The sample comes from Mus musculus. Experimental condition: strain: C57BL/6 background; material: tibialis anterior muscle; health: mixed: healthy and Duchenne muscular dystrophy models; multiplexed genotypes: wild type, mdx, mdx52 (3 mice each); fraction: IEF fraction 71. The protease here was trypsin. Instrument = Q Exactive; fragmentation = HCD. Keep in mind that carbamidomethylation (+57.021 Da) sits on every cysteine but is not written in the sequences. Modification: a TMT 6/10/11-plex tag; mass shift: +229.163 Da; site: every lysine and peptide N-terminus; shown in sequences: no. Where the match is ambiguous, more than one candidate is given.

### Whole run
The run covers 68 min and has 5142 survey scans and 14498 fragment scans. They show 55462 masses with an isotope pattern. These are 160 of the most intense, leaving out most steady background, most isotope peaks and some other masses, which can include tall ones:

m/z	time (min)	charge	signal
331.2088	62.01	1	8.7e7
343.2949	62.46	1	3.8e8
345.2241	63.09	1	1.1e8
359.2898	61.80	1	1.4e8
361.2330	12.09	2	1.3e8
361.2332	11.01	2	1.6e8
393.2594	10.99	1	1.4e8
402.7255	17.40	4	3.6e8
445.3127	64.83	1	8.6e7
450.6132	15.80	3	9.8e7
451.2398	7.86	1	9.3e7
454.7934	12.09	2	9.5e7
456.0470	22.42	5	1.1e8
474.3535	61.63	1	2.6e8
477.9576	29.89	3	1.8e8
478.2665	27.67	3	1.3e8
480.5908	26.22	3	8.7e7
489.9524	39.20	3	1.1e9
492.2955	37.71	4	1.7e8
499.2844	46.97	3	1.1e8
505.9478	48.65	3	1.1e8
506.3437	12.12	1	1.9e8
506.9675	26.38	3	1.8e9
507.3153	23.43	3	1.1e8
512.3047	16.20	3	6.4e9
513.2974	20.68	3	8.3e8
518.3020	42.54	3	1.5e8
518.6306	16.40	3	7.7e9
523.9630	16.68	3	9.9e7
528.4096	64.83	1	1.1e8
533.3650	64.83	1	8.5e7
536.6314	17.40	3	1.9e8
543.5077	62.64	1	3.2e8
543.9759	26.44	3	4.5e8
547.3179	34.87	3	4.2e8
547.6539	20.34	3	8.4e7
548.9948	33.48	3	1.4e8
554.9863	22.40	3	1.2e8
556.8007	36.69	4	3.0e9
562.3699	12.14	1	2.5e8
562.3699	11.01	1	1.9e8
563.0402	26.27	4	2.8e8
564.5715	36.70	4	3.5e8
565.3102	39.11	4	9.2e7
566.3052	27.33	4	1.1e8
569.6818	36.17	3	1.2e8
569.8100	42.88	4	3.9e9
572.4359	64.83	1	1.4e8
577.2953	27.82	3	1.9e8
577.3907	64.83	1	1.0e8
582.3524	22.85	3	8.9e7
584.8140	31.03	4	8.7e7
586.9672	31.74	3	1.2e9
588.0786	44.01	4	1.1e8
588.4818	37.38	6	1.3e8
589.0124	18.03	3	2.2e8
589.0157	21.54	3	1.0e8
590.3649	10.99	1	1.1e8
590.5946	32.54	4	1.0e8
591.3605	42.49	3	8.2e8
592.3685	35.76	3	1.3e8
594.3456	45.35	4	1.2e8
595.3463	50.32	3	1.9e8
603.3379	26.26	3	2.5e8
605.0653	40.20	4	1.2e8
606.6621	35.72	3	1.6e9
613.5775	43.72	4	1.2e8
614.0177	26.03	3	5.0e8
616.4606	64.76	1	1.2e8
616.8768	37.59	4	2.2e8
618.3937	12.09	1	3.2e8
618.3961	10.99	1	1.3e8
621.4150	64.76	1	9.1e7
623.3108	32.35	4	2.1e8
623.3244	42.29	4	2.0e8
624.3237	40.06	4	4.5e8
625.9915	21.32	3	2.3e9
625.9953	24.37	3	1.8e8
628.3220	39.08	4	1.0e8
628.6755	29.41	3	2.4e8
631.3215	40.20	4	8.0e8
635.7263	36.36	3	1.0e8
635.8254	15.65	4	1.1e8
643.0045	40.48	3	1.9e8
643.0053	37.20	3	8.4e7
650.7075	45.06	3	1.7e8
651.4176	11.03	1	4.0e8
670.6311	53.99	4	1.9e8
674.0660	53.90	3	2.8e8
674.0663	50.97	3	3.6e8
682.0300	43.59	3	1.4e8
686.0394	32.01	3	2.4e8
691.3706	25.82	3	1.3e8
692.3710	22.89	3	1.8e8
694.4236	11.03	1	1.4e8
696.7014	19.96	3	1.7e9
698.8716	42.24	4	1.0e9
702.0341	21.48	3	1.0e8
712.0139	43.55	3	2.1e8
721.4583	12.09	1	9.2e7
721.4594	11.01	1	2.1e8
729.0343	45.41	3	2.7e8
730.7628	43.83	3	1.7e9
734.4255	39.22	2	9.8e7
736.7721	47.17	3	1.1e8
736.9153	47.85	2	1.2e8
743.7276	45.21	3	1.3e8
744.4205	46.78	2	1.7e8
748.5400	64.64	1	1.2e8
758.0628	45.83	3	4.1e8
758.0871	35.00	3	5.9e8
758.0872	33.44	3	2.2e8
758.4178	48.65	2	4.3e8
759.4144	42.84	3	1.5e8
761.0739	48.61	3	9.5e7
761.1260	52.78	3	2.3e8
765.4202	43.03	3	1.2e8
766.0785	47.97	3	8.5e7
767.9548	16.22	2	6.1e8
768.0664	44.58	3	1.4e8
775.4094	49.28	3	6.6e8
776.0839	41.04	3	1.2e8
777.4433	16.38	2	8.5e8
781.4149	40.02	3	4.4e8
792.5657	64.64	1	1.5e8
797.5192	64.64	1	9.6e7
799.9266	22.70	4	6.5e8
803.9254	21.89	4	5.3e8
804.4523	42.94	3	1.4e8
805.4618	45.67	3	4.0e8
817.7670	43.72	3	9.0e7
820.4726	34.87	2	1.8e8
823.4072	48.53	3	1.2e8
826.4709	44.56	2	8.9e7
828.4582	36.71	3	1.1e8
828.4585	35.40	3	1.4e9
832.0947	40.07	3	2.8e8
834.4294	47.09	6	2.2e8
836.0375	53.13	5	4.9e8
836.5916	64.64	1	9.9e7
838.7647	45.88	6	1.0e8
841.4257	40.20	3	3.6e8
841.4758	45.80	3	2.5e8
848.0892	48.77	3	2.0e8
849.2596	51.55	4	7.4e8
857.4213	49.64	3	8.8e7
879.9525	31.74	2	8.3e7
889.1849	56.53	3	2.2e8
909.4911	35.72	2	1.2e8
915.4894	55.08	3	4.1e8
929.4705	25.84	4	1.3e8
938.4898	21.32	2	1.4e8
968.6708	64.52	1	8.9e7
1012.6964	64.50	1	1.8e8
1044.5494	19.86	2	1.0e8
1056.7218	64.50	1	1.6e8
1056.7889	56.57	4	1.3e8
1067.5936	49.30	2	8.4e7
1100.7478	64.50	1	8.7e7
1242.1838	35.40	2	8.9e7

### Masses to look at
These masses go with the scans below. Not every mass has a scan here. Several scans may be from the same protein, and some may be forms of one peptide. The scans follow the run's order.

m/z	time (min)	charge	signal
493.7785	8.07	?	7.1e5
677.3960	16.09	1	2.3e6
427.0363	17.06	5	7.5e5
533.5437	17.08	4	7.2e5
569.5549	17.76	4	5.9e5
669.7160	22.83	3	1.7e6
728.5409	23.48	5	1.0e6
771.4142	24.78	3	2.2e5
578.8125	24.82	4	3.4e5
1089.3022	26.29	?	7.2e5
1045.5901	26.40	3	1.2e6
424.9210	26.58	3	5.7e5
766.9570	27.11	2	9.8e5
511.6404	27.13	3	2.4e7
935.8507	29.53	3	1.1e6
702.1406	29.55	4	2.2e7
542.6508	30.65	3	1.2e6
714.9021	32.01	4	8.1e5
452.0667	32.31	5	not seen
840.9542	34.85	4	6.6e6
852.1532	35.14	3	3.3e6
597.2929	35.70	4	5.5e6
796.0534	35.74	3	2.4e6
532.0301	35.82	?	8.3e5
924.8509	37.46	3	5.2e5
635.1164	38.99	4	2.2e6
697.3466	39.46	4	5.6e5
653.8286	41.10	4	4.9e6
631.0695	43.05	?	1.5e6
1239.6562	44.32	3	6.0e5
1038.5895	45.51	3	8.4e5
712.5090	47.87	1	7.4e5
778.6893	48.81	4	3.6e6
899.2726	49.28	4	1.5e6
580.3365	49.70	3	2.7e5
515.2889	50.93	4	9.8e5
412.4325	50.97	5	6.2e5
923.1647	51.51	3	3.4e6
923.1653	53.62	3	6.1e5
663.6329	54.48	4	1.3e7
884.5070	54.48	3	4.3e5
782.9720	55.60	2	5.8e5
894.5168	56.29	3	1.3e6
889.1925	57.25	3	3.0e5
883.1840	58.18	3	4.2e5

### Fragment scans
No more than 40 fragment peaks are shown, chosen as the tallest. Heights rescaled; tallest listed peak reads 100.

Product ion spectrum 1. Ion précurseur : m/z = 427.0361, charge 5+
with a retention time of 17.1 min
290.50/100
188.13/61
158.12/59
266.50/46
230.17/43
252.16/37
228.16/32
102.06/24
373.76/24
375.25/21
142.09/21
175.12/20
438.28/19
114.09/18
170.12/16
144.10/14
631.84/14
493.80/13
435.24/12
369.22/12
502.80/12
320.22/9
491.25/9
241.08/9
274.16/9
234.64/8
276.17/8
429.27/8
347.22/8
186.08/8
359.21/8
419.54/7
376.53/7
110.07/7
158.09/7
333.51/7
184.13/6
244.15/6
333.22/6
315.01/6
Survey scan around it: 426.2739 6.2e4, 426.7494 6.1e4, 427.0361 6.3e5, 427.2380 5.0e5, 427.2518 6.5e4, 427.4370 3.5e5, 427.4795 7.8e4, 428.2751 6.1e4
Putative peptide: RPRDDEEEELKTR
Confidence: 99%
Peak annotations:
102.06	immonium E
158.09	y1-17
175.12	y1
230.17	tag ion
252.16	b4^3
276.17	y2
290.50	b5^3
320.22	b3^2
333.51	b6^3
369.22	b4-17^2
373.76	y4^2
376.53	b7^3
419.54	b8^3
429.27	y5-18^2
435.24	b5^2
438.28	y5^2
491.25	b6-17^2
493.80	y6-18^2
502.80	y6^2
631.84	y8^2

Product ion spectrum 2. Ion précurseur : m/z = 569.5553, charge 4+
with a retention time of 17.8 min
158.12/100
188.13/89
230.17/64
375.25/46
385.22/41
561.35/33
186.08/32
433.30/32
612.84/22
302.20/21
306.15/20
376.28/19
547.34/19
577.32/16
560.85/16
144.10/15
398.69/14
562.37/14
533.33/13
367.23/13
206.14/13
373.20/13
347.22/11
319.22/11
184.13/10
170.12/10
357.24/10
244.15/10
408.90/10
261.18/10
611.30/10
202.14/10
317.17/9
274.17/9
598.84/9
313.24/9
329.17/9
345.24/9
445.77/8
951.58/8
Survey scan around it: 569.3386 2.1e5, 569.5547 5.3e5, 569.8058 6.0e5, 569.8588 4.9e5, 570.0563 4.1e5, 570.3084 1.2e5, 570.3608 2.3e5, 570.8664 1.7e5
Putative peptide: HEDANKAVEEM[+15.9949]NGK
Confidence: 99%
Peak annotations:
230.17	tag ion
306.15	b3^2
367.23	b1
376.28	y1
385.22	b6^3
398.69	b5^2
408.90	b7^3
433.30	y2
547.34	y3
577.32	b6^2
611.30	b3
612.84	b7^2

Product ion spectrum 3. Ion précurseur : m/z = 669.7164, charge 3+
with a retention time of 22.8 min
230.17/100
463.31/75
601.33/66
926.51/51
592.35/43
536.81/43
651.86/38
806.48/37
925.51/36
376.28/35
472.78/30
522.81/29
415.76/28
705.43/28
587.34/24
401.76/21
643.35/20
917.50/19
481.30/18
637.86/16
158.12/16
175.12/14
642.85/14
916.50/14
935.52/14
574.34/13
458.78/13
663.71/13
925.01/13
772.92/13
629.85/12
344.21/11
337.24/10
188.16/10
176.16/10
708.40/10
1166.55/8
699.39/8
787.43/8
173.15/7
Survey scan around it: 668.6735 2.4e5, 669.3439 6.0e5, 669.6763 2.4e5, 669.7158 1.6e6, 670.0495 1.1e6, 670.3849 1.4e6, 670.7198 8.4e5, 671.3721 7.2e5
Putative peptide: NKENQETLESK
Confidence: 99%
Peak annotations:
230.17	tag ion
344.21	b1
376.28	y1
415.76	b3^2
463.31	y2
472.78	b4^2
536.81	b5^2
574.34	y3-18
592.35	y3
601.33	b6^2
642.85	b7-18^2
643.35	b7-18^2 M+1
651.86	b7^2
663.71	p-18^3
699.39	b8-18^2
705.43	y4
708.40	b8^2
772.92	b9^2
806.48	y5
935.52	y6

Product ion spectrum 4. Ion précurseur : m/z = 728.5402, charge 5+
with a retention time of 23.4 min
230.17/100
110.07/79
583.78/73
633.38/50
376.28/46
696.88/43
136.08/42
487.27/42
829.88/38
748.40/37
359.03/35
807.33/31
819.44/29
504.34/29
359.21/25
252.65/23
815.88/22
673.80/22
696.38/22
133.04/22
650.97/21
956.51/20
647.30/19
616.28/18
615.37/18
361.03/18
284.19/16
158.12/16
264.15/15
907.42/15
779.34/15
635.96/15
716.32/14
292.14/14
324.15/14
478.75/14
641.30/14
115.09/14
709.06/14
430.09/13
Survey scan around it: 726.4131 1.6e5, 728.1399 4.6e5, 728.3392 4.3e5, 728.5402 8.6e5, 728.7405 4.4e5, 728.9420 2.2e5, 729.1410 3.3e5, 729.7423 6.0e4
Putative peptide: EQCCYN[+0.9840]CGKPGHLARDCDHADEQK selected as M+2
Confidence: 75%
Lower-ranked matches: EQCCYNCGKPGHLARDCDHADEQK selected as M+3 (confidence 15%)
Peak annotations (best match):
110.07	immonium H
133.04	immonium C(cam)
136.08	immonium Y
230.17	tag ion
292.14	int. PGH
359.21	b1
376.28	y1
478.75	y6^2
487.27	b2
504.34	y2
615.37	y3-18
616.28	y8^2
633.38	y3
647.30	b3
650.97	b12^3
673.80	y9^2
748.40	y4
779.34	a4
807.33	b4
819.44	y5
907.42	b11^2
956.51	y6

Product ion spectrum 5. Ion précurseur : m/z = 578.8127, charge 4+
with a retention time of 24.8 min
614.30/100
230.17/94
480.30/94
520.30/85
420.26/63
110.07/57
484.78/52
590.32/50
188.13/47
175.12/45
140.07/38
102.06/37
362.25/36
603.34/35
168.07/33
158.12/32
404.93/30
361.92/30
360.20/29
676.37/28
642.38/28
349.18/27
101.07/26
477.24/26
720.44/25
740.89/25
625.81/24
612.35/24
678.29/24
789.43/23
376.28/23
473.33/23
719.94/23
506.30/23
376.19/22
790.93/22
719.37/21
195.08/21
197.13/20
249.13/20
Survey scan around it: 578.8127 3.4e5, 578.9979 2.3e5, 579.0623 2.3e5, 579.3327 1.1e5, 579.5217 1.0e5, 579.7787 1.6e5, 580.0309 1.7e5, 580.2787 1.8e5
Putative peptide: HKDEAPSQELELQSSR
Confidence: 99%
Peak annotations:
101.07	immonium Q
102.06	immonium E
110.07	immonium H
175.12	y1
230.17	tag ion
349.18	y3
420.26	b3^2
477.24	y4
484.78	b4^2
520.30	b5^2
590.32	y5
603.34	b7-18^2
612.35	b7^2
676.37	b8^2
719.37	y6
740.89	b9^2

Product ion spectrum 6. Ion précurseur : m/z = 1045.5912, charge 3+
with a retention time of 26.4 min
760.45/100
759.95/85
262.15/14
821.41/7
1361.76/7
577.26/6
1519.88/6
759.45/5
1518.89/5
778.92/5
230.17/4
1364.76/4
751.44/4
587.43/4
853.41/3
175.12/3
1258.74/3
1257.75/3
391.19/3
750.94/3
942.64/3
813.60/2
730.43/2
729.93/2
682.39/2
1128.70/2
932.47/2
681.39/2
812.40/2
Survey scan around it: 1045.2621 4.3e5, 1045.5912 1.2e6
Putative peptide: KLLEGEESRIN[+0.9840]LPIQTFSALNFR
Confidence: 40%
Lower-ranked matches: KLLEGEESRINLPIQ[+0.9840]TFSALNFR (confidence 25%); KLLEGEESRINLPIQTFSALN[+0.9840]FR (confidence 20%)
Peak annotations (best match):
175.12	y1
230.17	tag ion
587.43	b1
750.94	b9^2
751.44	b9^2 M+1
813.60	b3
942.64	b4
1128.70	b6
1257.75	b7
1258.74	b7 M+1

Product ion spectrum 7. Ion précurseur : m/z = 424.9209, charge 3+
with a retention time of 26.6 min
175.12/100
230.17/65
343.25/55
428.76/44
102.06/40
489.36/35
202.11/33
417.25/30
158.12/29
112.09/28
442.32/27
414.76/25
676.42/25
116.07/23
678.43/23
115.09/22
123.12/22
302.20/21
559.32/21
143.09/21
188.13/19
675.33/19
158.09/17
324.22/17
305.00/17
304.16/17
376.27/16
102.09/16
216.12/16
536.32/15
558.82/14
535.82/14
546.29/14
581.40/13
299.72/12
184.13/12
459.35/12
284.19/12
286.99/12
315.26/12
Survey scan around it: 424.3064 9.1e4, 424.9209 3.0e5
Putative peptide: LVREELER
Confidence: 99%
Peak annotations:
102.06	immonium E
112.09	immonium R-17
158.09	y1-17
175.12	y1
230.17	tag ion
299.72	b3^2
304.16	y2
315.26	a1
343.25	b1
417.25	y3
428.76	b5^2
442.32	b2
546.29	y4
581.40	b3-17
675.33	y5

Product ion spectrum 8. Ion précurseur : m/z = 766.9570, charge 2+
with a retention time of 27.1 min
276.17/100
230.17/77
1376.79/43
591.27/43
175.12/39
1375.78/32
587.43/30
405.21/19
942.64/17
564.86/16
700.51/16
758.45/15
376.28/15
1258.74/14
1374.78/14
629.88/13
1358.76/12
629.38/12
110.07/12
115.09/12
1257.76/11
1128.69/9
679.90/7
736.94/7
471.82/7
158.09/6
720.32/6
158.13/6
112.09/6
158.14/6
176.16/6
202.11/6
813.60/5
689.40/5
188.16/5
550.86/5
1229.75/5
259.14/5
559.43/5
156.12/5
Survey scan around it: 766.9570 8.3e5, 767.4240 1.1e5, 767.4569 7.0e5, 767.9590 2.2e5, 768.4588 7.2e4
Putative peptide: KLLEGEETR
Confidence: 99%
Peak annotations:
112.09	immonium R-17
158.09	y1-17
175.12	y1
230.17	tag ion
259.14	y2-17
276.17	y2
405.21	y3
471.82	b4^2
559.43	a1
564.86	b6^2
587.43	b1
591.27	y5
629.38	b7^2
629.88	b7^2 M+1
679.90	b8^2
700.51	b2
720.32	y6
758.45	p-17^2
813.60	b3
942.64	b4
1128.69	b6
1229.75	a7
1257.76	b7

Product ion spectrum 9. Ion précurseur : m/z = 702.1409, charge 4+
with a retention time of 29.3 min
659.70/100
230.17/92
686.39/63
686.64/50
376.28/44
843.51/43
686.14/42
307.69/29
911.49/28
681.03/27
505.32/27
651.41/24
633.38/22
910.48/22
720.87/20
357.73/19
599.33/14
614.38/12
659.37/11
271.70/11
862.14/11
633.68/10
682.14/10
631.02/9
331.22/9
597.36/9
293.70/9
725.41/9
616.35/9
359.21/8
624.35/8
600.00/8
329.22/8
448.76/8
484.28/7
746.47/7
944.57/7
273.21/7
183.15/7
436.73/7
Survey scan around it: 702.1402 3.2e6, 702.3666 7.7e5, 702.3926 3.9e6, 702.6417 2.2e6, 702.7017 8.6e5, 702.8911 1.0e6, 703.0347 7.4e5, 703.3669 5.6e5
Putative peptide: IRDQM[+15.9949]AATEQDKTPLQQ[+0.9840]K
Confidence: 90%
Peak annotations:
230.17	tag ion
307.69	b3^2
376.28	y1
436.73	b5-17^2
505.32	y2
597.36	b3-17
614.38	b3
616.35	y3-17
633.38	y3
651.41	y7^2
686.14	p-64^4
686.39	p-64^4 M+1
686.64	p-64^4 M+2
725.41	b4-17
746.47	y4
843.51	y5

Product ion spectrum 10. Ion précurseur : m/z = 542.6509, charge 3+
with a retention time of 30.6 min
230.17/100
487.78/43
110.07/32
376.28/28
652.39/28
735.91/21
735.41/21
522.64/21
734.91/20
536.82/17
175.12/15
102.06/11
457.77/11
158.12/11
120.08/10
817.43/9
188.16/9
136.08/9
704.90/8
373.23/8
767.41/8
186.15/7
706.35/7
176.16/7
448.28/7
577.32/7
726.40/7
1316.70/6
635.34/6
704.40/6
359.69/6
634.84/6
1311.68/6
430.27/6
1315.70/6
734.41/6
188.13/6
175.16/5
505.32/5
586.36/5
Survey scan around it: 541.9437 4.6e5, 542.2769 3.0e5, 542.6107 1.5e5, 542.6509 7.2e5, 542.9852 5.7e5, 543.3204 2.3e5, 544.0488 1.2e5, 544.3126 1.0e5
Putative peptide: E[+14.0157]KEDFEK
Confidence: 85%
Peak annotations:
102.06	immonium E
120.08	immonium F
230.17	tag ion
373.23	b1
376.28	y1
430.27	b3^2
487.78	b4^2
505.32	y2
652.39	y3
767.41	y4

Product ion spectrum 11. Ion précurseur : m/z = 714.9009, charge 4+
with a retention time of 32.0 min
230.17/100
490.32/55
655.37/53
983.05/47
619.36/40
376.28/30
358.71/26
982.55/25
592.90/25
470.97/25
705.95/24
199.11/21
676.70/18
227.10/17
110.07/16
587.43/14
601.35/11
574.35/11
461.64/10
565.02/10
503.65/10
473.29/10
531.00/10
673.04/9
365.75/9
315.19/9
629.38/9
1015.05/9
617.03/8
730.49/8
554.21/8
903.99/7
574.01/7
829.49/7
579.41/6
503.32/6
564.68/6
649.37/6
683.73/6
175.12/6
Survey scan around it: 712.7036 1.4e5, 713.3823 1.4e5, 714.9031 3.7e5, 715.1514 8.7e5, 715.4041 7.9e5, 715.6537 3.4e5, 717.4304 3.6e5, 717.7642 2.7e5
Putative peptide: KE[+14.0157]PKPEPM[+15.9949]EEDLPENK
Confidence: 80%
Lower-ranked matches: KE[+14.0157]PKPEP[+15.9949]MEEDLPENK (confidence 10%)
Peak annotations (best match):
199.11	int. PE-28
227.10	int. PE
230.17	tag ion
358.71	y4^2
365.75	b2^2
376.28	y1
470.97	b6^3
473.29	y2-17
490.32	y2
503.32	b7^3
503.65	b7^3 M+1
587.43	b1
592.90	b4^2
601.35	y3-18
619.36	y3
676.70	b11^3
705.95	b6^2
730.49	b2
829.49	y5

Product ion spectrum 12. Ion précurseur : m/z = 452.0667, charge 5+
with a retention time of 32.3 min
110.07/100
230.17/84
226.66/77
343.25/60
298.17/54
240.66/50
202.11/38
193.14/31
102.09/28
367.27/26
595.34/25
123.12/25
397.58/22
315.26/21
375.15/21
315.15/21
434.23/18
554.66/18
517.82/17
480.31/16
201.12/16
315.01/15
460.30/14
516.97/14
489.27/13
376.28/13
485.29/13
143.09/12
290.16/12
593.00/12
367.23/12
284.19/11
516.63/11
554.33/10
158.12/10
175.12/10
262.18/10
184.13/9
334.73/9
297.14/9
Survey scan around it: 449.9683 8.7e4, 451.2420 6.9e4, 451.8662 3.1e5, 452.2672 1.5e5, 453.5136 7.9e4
Putative peptide: LHDLELDRDADKK selected as M+1
Confidence: 99%
Peak annotations:
110.07	immonium H
230.17	tag ion
240.66	b2^2
298.17	b3^2
315.26	a1
343.25	b1
367.27	y2^2
376.28	y1
397.58	y6^3
460.30	y4^2
480.31	b2
516.63	y9^3
516.97	y9^3 M+1
517.82	y5^2
554.33	y10^3
554.66	y10^3 M+1
595.34	b3

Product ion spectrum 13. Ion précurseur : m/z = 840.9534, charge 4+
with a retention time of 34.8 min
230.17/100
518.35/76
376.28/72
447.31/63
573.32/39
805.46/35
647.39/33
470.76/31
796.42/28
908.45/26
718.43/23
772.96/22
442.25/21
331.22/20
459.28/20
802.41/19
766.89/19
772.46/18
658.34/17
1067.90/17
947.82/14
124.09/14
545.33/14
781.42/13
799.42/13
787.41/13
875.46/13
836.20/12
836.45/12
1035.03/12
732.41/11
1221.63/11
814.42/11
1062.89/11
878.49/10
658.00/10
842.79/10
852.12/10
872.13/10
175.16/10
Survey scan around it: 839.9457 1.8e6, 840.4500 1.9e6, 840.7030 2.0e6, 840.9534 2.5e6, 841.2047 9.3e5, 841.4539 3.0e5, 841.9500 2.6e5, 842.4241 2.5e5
Putative peptide: TQNPEESCKAPDRIPTTGISAEAAK selected as M+2
Confidence: 99%
Peak annotations:
230.17	tag ion
331.22	b1
376.28	y1
442.25	b2-17
447.31	y2
459.28	b2
518.35	y3
545.33	a3
573.32	b3
647.39	y4
658.00	b13^3
658.34	b13^3 M+1
718.43	y5
766.89	b9^2
772.46	y13^2
772.96	y13^2 M+1
799.42	b5
802.41	b10^2
805.46	y6
814.42	b18^3
836.20	p-17^4
836.45	p-17^4 M+1
852.12	b19^3
878.49	y15^2
908.45	b12^2
947.82	b22^3

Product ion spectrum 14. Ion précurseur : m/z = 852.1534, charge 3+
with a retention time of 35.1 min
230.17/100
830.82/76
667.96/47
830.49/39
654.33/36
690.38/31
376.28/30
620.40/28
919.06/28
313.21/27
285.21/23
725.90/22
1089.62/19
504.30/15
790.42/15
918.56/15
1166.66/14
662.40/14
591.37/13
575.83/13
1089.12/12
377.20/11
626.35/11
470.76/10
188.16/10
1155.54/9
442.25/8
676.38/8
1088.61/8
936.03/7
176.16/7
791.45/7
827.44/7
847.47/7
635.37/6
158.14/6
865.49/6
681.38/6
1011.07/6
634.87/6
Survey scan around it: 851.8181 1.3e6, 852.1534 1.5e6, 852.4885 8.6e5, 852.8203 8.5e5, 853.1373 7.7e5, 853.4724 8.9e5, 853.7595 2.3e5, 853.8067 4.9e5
Putative peptide: M[+15.9949]PEDGLSEDKKPFK selected as M+1
Confidence: 75%
Peak annotations:
230.17	tag ion
376.28	y1
377.20	b1
620.40	y3
654.33	b4-64
667.96	y5^2
830.49	p-64^3
830.82	p-64^3 M+1
918.56	y10^2
919.06	y10^2 M+1
1089.12	y13^2
1089.62	y13^2 M+1
1155.54	b9-64

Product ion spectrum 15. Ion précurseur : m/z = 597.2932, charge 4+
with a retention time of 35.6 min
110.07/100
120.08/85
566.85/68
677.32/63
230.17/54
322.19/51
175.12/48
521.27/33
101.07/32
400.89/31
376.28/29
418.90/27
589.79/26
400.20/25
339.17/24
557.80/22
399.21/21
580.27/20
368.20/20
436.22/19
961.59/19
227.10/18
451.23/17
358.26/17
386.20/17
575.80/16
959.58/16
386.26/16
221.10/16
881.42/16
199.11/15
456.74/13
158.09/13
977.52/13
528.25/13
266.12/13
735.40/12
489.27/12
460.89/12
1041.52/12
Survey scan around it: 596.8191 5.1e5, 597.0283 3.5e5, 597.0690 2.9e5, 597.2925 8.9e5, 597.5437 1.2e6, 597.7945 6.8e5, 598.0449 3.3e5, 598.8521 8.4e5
Putative peptide: GVM[+15.9949]EHLEHQAQGFPEEFR
Confidence: 99%
Peak annotations:
101.07	immonium Q
110.07	immonium H
120.08	immonium F
158.09	y1-17
175.12	y1
199.11	int. PE-28
227.10	int. PE
230.17	tag ion
266.12	int. HQ
322.19	y2
339.17	y5^2
358.26	a2
386.26	b2
400.20	b5^2
436.22	b9^3
451.23	y3
456.74	b6^2
521.27	b7^2
580.27	y4
589.79	b8^2
677.32	y5
735.40	b5-64
881.42	y7
977.52	b7-64
1041.52	b7

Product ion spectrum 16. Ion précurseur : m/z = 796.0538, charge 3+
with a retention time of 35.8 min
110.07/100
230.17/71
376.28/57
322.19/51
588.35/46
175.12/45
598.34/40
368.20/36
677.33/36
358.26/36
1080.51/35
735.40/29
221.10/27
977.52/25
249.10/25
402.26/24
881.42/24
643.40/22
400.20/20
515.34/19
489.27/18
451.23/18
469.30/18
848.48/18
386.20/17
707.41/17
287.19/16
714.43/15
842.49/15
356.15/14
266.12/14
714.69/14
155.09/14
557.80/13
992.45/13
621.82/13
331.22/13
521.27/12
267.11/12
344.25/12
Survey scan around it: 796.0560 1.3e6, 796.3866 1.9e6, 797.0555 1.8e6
The same neutral mass as scan 15, at another charge and at about the same time. Recurring here: scan 15's b5^2, b7^2, y1, y2, y3, y5 and y7.
Putative peptide: GVM[+15.9949]EHLEHQAQGFPEEFR
Confidence: 99%
Peak annotations:
110.07	immonium H
175.12	y1
230.17	tag ion
287.19	b1
322.19	y2
356.15	int. PEE
358.26	a2
400.20	b5^2
451.23	y3
469.30	b3-64
521.27	b7^2
598.34	b4-64
677.33	y5
735.40	b5-64
848.48	b6-64
881.42	y7
977.52	b7-64
992.45	y8-17
1080.51	y9

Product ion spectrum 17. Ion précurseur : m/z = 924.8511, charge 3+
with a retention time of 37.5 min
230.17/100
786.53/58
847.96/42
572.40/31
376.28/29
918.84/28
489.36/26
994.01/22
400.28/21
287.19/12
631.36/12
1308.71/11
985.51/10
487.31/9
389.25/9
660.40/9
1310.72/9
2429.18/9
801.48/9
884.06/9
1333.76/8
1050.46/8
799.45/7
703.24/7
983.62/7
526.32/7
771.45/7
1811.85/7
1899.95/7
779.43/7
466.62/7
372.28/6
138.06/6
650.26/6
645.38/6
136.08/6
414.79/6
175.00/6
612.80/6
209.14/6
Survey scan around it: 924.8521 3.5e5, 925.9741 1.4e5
Putative peptide: GLSSGPAGEGEGGAGSEKPTVLK
Confidence: 99%
Peak annotations:
230.17	tag ion
287.19	b1
372.28	a2
376.28	y1
400.28	b2
487.31	b3
489.36	y2
572.40	y6^2
631.36	b5
771.45	a7
786.53	y5
799.45	b7
801.48	y12^2
918.84	p-18^3
985.51	b9
994.01	b18^2

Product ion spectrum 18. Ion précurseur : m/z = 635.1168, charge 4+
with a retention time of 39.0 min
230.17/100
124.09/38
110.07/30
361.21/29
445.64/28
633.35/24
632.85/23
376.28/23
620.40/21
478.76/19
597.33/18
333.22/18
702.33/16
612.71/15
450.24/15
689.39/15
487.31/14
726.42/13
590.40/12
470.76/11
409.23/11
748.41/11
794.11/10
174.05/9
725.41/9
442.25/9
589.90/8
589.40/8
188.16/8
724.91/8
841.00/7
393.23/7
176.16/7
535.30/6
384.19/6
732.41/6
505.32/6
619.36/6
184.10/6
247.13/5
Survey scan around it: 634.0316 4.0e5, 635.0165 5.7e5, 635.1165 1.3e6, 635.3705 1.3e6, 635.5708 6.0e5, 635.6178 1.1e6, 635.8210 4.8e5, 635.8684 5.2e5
Putative peptide: MPEDGLSEDKKPFK
Confidence: 90%
Peak annotations:
230.17	tag ion
333.22	a1
361.21	b1
376.28	y1
445.64	y5^3
612.71	y10^3
620.40	y3
702.33	b4
726.42	y13^3

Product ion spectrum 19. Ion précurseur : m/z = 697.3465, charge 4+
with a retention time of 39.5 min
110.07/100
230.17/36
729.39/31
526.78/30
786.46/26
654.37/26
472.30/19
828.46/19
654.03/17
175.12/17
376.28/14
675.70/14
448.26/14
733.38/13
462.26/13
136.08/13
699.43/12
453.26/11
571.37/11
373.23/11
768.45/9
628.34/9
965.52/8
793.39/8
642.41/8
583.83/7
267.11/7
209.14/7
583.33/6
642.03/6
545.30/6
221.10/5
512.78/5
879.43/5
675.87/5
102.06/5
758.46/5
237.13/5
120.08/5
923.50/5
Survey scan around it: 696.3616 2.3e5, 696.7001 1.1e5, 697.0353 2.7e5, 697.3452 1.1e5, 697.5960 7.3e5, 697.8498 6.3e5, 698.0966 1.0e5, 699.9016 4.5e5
Putative peptide: E[+14.0157]VVAGSHELGQDYEHVTM[+15.9949]LQER
Confidence: 90%
Peak annotations:
102.06	immonium E
110.07	immonium H
136.08	immonium Y
175.12	y1
209.14	int. HV-28
230.17	tag ion
237.13	int. HV
267.11	int. HE
373.23	b1
453.26	b7-18^2
462.26	b7^2
472.30	b2
526.78	b8^2
545.30	y4
571.37	b3
583.33	b9^2
583.83	b9^2 M+1
628.34	y5-64
642.41	b4
675.87	b11^2
699.43	b5
729.39	y6-64
733.38	b12^2
758.46	a6
768.45	b6-18
786.46	b6
793.39	y6
828.46	y7-64
879.43	b14^2
965.52	y8-64

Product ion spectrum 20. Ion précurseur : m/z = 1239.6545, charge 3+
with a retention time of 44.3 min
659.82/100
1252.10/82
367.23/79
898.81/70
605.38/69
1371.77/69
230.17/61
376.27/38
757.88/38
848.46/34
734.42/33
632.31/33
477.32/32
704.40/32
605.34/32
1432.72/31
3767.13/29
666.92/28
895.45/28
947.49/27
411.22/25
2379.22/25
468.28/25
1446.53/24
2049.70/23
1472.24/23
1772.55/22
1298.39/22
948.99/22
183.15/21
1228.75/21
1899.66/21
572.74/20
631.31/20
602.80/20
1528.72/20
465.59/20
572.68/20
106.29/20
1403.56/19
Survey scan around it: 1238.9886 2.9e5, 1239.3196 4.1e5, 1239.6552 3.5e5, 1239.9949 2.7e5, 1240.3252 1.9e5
Putative peptide: HTHVQDGEAGGITQQIGATNVPLEAINEQTK selected as M+2
Confidence: 60%
Lower-ranked matches: HTHVQDGEAGGITQQ[+0.9840]IGATNVPLEAINEQTK selected as M+1 (confidence 15%); HTHVQDGEAGGITQ[+0.9840]QIGATNVPLEAINEQTK selected as M+1 (confidence 10%)
Peak annotations (best match):
230.17	tag ion
367.23	b1
376.27	y1
411.22	int. PLEA
468.28	b2
477.32	y2
602.80	b9^2
605.34	b3
605.38	y3
631.31	b10^2
659.82	b11^2
704.40	b4
734.42	y4
757.88	b13-18^2
848.46	y5
947.49	b6
1371.77	y10

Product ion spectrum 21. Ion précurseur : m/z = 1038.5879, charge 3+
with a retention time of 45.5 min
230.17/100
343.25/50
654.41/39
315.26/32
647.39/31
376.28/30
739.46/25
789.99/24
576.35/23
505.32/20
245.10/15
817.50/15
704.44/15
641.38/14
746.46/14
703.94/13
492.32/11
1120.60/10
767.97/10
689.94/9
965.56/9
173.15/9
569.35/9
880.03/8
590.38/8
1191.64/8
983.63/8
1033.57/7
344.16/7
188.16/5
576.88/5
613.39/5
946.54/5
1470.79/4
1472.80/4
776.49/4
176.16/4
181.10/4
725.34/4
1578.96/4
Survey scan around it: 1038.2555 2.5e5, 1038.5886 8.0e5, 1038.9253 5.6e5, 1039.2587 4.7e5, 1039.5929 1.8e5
Putative peptide: LPEGKPVQVATPM[+15.9949]VASSEAVAAEK selected as M+1
Confidence: 85%
Lower-ranked matches: LPEGKPVQVATP[+15.9949]MVASSEAVAAEK selected as M+1 (confidence 10%)
Peak annotations (best match):
230.17	tag ion
245.10	int. PM[+15.9949]
315.26	a1
343.25	b1
344.16	int. PM[+15.9949]V
376.28	y1
492.32	b5^2
505.32	y2
569.35	b3
576.35	y3
590.38	b7^2
641.38	int. PEGK
647.39	y4
654.41	b8^2
703.94	b9^2
704.44	b9^2 M+1
739.46	b10^2
746.46	y5
789.99	b11^2
817.50	y6
946.54	y7
983.63	b5
1033.57	y8
1120.60	y9
1191.64	y10
1578.96	b11

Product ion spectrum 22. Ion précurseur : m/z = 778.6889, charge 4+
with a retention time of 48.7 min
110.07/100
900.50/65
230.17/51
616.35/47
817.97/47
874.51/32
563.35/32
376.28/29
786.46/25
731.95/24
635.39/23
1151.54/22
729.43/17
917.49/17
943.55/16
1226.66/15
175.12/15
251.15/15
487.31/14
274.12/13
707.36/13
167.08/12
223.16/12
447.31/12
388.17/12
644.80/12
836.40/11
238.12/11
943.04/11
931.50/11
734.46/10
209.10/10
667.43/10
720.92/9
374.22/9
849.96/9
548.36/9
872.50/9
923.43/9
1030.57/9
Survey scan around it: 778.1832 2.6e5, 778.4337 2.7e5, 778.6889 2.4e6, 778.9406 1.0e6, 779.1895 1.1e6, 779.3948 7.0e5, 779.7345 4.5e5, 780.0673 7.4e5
Putative peptide: GSLELGNPSAAHLGDELKEVSTAK selected as M+1
Confidence: 99%
Peak annotations:
110.07	immonium H
209.10	int. AH
223.16	int. HL-28
230.17	tag ion
251.15	int. HL
374.22	b2
376.28	y1
447.31	y2
487.31	b3
548.36	y3
616.35	b4
635.39	y4
667.43	y8^2
729.43	b5
731.95	y9^2
734.46	y5
786.46	b6
817.97	y11^2
872.50	a7
874.51	y12^2
900.50	b7
943.04	y13^2
943.55	y13^2 M+1
1226.66	b11

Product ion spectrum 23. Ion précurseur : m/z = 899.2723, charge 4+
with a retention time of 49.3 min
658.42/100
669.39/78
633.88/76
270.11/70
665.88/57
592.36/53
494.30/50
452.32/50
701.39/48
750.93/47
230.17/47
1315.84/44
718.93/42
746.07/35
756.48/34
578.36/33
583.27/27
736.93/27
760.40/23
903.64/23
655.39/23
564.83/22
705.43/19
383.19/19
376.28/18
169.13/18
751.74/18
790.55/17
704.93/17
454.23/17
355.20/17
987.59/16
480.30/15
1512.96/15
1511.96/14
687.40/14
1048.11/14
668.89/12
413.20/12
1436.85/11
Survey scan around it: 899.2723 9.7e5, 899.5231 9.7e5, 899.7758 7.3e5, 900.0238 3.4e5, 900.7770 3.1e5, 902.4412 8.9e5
Putative peptide: E[+14.0157]QKEPVM[+15.9949]AVPGDLAEPVPSLDLGKK
Confidence: 20%
Lower-ranked matches: EQKE[+14.0157]PVM[+15.9949]AVPGDLAEPVPSLDLGKK (confidence 20%)
Peak annotations (best match):
230.17	tag ion
270.11	int. PGD
376.28	y1
383.19	int. PGDL
413.20	int. PSLD
452.32	y4^2
454.23	int. PGDLA
494.30	b4^2
583.27	int. PGDLAE
592.36	b6^2
658.42	y8^2
665.88	b7^2
701.39	b8^2
750.93	b9^2
756.48	y10^2
790.55	y3
903.64	y4
987.59	b4
1315.84	y8
1436.85	b9-64
1511.96	y10
1512.96	y10 M+1

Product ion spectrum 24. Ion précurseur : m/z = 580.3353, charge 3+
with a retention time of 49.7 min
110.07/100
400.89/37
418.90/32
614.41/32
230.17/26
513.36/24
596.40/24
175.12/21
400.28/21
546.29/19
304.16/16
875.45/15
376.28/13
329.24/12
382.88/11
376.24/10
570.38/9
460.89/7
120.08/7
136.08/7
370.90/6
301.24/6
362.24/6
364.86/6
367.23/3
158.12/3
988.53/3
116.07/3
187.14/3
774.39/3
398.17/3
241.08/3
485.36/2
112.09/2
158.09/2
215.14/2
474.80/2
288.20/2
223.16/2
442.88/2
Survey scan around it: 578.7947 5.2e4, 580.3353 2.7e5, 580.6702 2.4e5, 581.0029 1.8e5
Putative peptide: VALTHLTLDLEER
Confidence: 99%
Peak annotations:
110.07	immonium H
112.09	immonium R-17
158.09	y1-17
175.12	y1
187.14	int. LT-28
215.14	int. LT
230.17	tag ion
301.24	a1
304.16	y2
329.24	b1
367.23	b5-18^2
376.24	b5^2
400.28	b2
485.36	a3
513.36	b3
546.29	y4
596.40	b4-18
614.41	b4
774.39	y6
875.45	y7
988.53	y8

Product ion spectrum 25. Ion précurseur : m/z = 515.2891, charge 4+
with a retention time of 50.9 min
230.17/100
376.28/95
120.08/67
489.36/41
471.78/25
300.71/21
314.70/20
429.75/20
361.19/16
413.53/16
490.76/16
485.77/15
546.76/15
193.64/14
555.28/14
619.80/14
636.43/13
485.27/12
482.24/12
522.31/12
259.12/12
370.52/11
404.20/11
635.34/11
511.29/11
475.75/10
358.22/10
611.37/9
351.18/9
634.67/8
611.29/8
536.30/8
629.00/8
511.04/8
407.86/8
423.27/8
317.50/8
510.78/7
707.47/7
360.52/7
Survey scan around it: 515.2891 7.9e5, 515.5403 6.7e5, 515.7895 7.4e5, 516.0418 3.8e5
Putative peptide: RIESLNEEIAFLK and a calcium ion in place of two protons (+37.947 Da), position not fixed by the fragments
Confidence: 90%
Peak annotations:
120.08	immonium F
193.64	b1^2
230.17	tag ion
314.70	b3^2
358.22	b4^2
376.28	y1
471.78	b6^2
485.27	y6-18^2
489.36	y2
510.78	p-18^4
511.04	p-17^4
511.29	p-17^4 M+1
536.30	b7^2
611.29	b8-17^2
611.37	b3-17
619.80	b8^2
636.43	y3
707.47	y4

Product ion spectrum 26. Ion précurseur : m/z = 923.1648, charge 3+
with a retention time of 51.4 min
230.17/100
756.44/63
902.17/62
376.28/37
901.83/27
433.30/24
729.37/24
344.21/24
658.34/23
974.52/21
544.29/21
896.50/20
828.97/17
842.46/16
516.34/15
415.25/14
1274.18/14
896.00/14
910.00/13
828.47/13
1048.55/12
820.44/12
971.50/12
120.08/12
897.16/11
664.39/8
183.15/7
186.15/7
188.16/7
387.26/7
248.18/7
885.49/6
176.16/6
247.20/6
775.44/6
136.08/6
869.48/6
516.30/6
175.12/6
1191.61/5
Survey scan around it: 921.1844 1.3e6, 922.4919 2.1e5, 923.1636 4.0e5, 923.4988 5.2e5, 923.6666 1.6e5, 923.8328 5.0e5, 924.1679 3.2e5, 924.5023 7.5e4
Putative peptide: NAENAIEALKE[+14.0157]YEPE[+14.0157]M[+15.9949]GK
Confidence: 70%
Lower-ranked matches: NAENAIEALKE[+14.0157]YEP[+15.9949]E[+14.0157]MGK (confidence 15%)
Peak annotations (best match):
136.08	immonium Y
230.17	tag ion
344.21	b1
376.28	y1
387.26	a2
415.25	b2
433.30	y2
516.30	a3
516.34	y3-64
544.29	b3
658.34	b4
729.37	b5
756.44	y5-64
820.44	y5
828.47	b11^2
828.97	b11^2 M+1
842.46	b6
885.49	y6-64
901.83	p-64^3
902.17	p-64^3 M+1
910.00	b12^2
971.50	b7
974.52	b13^2
1048.55	y7-64
1191.61	y8-64

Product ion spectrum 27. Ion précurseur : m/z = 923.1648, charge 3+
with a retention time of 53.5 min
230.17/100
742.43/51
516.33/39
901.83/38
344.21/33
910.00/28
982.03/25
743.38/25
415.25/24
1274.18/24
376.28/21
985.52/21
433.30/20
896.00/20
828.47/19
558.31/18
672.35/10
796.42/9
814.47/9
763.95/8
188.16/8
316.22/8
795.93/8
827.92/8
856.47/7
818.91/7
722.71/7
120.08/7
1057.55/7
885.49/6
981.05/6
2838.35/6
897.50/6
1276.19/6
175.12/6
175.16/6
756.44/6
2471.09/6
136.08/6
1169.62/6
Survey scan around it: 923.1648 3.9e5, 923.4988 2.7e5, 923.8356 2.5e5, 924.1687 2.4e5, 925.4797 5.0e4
Putative peptide: NAE[+14.0157]NAIEALKEYE[+14.0157]PEM[+15.9949]GK
Confidence: 45%
Lower-ranked matches: NAE[+14.0157]NAIEALKEYEPE[+14.0157]M[+15.9949]GK (confidence 40%); NAE[+14.0157]NAIEALKEYE[+14.0157]P[+15.9949]EMGK (confidence 5%)
Peak annotations (best match):
136.08	immonium Y
230.17	tag ion
316.22	a1
344.21	b1
376.28	y1
415.25	b2
433.30	y2
516.33	y3-64
558.31	b3
672.35	b4
742.43	y5-64
743.38	b5
763.95	b10^2
828.47	b11^2
856.47	b6
885.49	y6-64
901.83	p-64^3
910.00	b12^2
985.52	b7

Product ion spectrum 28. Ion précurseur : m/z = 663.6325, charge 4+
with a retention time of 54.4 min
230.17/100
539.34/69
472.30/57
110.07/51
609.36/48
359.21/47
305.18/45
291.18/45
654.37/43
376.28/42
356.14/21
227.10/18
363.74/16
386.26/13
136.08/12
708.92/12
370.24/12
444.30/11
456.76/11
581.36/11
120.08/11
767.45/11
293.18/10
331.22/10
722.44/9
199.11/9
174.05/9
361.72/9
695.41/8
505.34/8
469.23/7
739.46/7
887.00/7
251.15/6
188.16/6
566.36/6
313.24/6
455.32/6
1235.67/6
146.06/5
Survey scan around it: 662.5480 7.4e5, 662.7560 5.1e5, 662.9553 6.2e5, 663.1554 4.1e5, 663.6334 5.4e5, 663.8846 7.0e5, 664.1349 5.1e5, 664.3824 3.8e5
Putative peptide: EIHLW[+3.9949]FKPEELIDYK
Confidence: 90%
Peak annotations:
110.07	immonium H
120.08	immonium F
136.08	immonium Y
199.11	int. PE-28
227.10	int. PE
230.17	tag ion
251.15	int. IH
305.18	b3^2
331.22	a1
356.14	int. PEE
359.21	b1
361.72	b4^2
376.28	y1
444.30	a2
455.32	int. KP
456.76	b5^2
469.23	int. PEEL
472.30	b2
505.34	int. FK
539.34	y2
581.36	a3
609.36	b3
654.37	y3
695.41	int. W[+3.9949]FK
708.92	b7^2
722.44	b4
767.45	y4
1235.67	y8

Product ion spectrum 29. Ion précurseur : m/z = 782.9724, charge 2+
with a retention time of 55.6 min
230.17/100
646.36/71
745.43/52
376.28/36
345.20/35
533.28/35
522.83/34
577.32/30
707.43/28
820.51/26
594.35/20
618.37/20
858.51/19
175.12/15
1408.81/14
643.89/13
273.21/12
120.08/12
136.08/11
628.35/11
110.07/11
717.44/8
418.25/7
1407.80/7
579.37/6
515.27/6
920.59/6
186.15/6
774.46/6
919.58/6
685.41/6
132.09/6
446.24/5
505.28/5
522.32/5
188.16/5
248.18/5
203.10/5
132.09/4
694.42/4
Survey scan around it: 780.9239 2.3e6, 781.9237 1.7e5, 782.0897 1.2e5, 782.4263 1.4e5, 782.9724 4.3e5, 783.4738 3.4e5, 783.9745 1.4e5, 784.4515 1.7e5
Putative peptide: DTSLVILW[+31.9898]K
Confidence: 90%
Peak annotations:
230.17	tag ion
345.20	b1
376.28	y1
418.25	a2
446.24	b2
505.28	a3
515.27	b3-18
533.28	b3
577.32	y2-17
594.35	y2
618.37	a4
628.35	b4-18
646.36	b4
707.43	y3
717.44	a5
745.43	b5
774.46	p-17^2
820.51	y4
858.51	b6
919.58	y5
920.59	y5 M+1

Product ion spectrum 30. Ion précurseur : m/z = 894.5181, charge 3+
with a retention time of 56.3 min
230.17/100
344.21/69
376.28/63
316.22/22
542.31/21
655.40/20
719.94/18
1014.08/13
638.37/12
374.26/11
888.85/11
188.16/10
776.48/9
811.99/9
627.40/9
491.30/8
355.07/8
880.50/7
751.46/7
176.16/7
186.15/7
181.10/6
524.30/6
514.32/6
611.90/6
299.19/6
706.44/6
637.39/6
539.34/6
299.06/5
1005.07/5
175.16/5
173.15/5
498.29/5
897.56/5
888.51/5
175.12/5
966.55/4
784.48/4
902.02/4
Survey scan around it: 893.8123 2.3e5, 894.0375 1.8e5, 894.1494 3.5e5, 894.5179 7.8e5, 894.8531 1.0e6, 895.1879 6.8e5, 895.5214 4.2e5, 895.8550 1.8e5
Putative peptide: no confident match

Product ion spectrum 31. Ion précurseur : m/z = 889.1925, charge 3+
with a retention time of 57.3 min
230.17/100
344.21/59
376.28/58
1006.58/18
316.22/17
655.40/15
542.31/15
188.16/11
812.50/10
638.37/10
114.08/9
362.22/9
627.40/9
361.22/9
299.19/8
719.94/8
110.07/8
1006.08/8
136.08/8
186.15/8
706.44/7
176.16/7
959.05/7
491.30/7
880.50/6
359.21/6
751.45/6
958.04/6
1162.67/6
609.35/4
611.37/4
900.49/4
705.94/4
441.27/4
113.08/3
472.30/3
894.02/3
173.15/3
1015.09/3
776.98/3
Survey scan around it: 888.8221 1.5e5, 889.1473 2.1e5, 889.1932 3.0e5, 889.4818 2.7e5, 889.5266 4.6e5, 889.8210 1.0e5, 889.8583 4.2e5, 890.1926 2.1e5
Putative peptide: NPTIPLKSELAYEIFDK
Confidence: 90%
Peak annotations:
136.08	immonium Y
230.17	tag ion
316.22	a1
344.21	b1
376.28	y1
441.27	b2
491.30	y2
542.31	b3
627.40	a4
638.37	y3
655.40	b4
719.94	b9^2
751.45	y4
880.50	y5
958.04	b13^2
1006.08	y13^2
1006.58	y13^2 M+1

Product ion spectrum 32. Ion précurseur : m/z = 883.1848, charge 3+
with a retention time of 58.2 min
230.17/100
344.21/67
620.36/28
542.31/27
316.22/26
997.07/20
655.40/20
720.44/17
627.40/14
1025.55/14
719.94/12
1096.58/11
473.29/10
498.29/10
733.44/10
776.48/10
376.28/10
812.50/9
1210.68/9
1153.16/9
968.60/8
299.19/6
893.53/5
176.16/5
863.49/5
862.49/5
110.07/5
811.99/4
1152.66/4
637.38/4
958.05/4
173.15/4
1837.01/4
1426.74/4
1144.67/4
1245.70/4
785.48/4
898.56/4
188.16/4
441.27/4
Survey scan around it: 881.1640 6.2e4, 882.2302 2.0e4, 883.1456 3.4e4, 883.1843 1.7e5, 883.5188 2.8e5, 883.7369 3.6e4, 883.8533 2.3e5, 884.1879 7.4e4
Relative to scan 31, the neutral mass is about 18.02 Da lighter. Shared peaks include that scan's b1, b2, b3, b4, b9^2, b13^2 and y1. Shifted by that mass, divided by the ion's charge: that scan's y3 to 620.36, y4 to 733.44, y5 to 862.49, y13^2 to 997.07.
Putative peptide: NPTIPLKSELAYEIFD[-18.0106]K
Confidence: 90%
Peak annotations:
230.17	tag ion
316.22	a1
344.21	b1
376.28	y1
441.27	b2
473.29	y2
542.31	b3
620.36	y3
627.40	a4
637.38	b4-18
655.40	b4
719.94	b9^2
720.44	b9^2 M+1
733.44	y4
776.48	b10^2
811.99	b11^2
862.49	y5
863.49	y5 M+1
893.53	b12^2
958.05	b13^2
997.07	y13^2
1025.55	y6
1096.58	y7
1152.66	y16^2
1153.16	y16^2 M+1

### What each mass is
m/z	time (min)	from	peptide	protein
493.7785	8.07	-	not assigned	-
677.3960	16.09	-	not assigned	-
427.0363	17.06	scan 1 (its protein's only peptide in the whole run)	RPRDDEEEELKTR	Ctnnbl1 (rests on one peptide)
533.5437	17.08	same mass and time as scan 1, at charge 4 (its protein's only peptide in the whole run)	RPRDDEEEELKTR	Ctnnbl1 (rests on one peptide)
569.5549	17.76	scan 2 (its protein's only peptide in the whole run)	HEDANKAVEEM[+15.9949]NGK	Pabpc4 (rests on one peptide)
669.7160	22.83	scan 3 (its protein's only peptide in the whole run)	NKENQETLESK	Slk (rests on one peptide)
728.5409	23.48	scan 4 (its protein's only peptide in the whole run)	EQCCYN[+0.9840]CGKPGHLARDCDHADEQK selected as M+2 (uncertain)	Cnbp (or a close relative) (rests on one peptide)
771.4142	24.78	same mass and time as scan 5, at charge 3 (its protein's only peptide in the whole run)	HKDEAPSQELELQSSR	Svil (rests on one peptide)
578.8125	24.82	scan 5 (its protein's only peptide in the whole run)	HKDEAPSQELELQSSR	Svil (rests on one peptide)
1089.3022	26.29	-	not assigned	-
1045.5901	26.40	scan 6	KLLEGEESRIN[+0.9840]LPIQTFSALNFR (uncertain)	Des
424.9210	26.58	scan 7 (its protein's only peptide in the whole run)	LVREELER	Pkd2 (rests on one peptide)
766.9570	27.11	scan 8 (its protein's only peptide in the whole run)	KLLEGEETR	Nefm (or a close relative) (rests on one peptide)
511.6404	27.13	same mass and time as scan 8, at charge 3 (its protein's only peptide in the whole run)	KLLEGEETR	Nefm (or a close relative) (rests on one peptide)
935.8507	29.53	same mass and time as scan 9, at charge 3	IRDQM[+15.9949]AATEQDKTPLQQ[+0.9840]K	Atp2a1
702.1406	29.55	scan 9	IRDQM[+15.9949]AATEQDKTPLQQ[+0.9840]K	Atp2a1
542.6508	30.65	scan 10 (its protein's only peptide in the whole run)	E[+14.0157]KEDFEK	Eprs1 (rests on one peptide)
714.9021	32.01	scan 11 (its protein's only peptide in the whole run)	KE[+14.0157]PKPEPM[+15.9949]EEDLPENK (site uncertain)	Stip1 (rests on one peptide)
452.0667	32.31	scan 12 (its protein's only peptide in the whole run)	LHDLELDRDADKK selected as M+1	Ccdc88c (rests on one peptide)
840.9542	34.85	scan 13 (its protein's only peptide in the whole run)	TQNPEESCKAPDRIPTTGISAEAAK selected as M+2	Myo18b (rests on one peptide)
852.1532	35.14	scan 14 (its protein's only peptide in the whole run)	M[+15.9949]PEDGLSEDKKPFK selected as M+1 (uncertain)	Cald1, if the peptide is right (rests on one peptide)
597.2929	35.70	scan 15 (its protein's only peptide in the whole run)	GVM[+15.9949]EHLEHQAQGFPEEFR	Sptb (rests on one peptide)
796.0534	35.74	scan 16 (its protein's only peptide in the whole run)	GVM[+15.9949]EHLEHQAQGFPEEFR	Sptb (rests on one peptide)
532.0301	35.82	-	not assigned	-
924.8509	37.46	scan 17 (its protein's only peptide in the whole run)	GLSSGPAGEGEGGAGSEKPTVLK	Slc45a4 (rests on one peptide)
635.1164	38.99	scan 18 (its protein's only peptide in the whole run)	MPEDGLSEDKKPFK	Cald1 (rests on one peptide)
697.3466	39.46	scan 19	E[+14.0157]VVAGSHELGQDYEHVTM[+15.9949]LQER	Sptbn1
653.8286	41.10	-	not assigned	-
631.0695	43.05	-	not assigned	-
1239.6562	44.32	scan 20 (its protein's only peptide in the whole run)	HTHVQDGEAGGITQQIGATNVPLEAINEQTK selected as M+2 (uncertain)	Eif5b (rests on one peptide)
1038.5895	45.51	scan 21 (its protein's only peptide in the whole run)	LPEGKPVQVATPM[+15.9949]VASSEAVAAEK selected as M+1 (site uncertain)	Rab11fip5 (rests on one peptide)
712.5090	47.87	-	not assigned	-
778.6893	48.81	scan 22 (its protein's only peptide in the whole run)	GSLELGNPSAAHLGDELKEVSTAK selected as M+1	Svil (rests on one peptide)
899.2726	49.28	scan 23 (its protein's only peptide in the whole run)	E[+14.0157]QKEPVM[+15.9949]AVPGDLAEPVPSLDLGKK (only a guess)	Myoz3, if the peptide is right (rests on one peptide)
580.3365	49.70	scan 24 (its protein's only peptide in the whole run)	VALTHLTLDLEER	Cep250 (rests on one peptide)
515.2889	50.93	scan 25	RIESLNEEIAFLK with a calcium ion in place of two protons (+37.947 Da); the site is not settled	Des
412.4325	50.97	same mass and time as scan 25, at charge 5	RIESLNEEIAFLK + a calcium ion in place of two protons (+37.947 Da) (site open)	Des
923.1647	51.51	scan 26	NAENAIEALKE[+14.0157]YEPE[+14.0157]M[+15.9949]GK (site uncertain)	Atp2a1 (or a close relative)
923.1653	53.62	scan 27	NAE[+14.0157]NAIEALKEYE[+14.0157]PEM[+15.9949]GK (site uncertain)	Atp2a1 (or a close relative)
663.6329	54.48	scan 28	EIHLW[+3.9949]FKPEELIDYK	Nme2
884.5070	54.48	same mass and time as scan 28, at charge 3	EIHLW[+3.9949]FKPEELIDYK	Nme2
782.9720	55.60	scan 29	DTSLVILW[+31.9898]K	Myom2
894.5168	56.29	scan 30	not assigned	-
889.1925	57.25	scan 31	NPTIPLKSELAYEIFDK	Myom2
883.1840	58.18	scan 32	NPTIPLKSELAYEIFD[-18.0106]K	Myom2

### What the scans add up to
- Scans 5 and 22: 2 peptides of Supervillin (Svil, Q8K4L3). These scans cover residues 523-538 and 959-982 of its 2170 residues.
- Scans 6 and 25: 2 peptides of Desmin (Des, P31001). These scans cover residues 227-239 and 406-428 of its 469 residues.
- Scans 9, 26 and 27: 2 peptides of Sarcoplasmic/endoplasmic reticulum calcium ATPase 1 (Atp2a1, Q8R429). These scans cover residues 111-128 and 235-252 of its 994 residues. 1 of the peptides could also come from a close relative.
- Scans 29, 31 and 32: 2 peptides of Myomesin 2 (Myom2, Q14BI5). These scans cover residues 826-834 and 1013-1029 of its 1463 residues.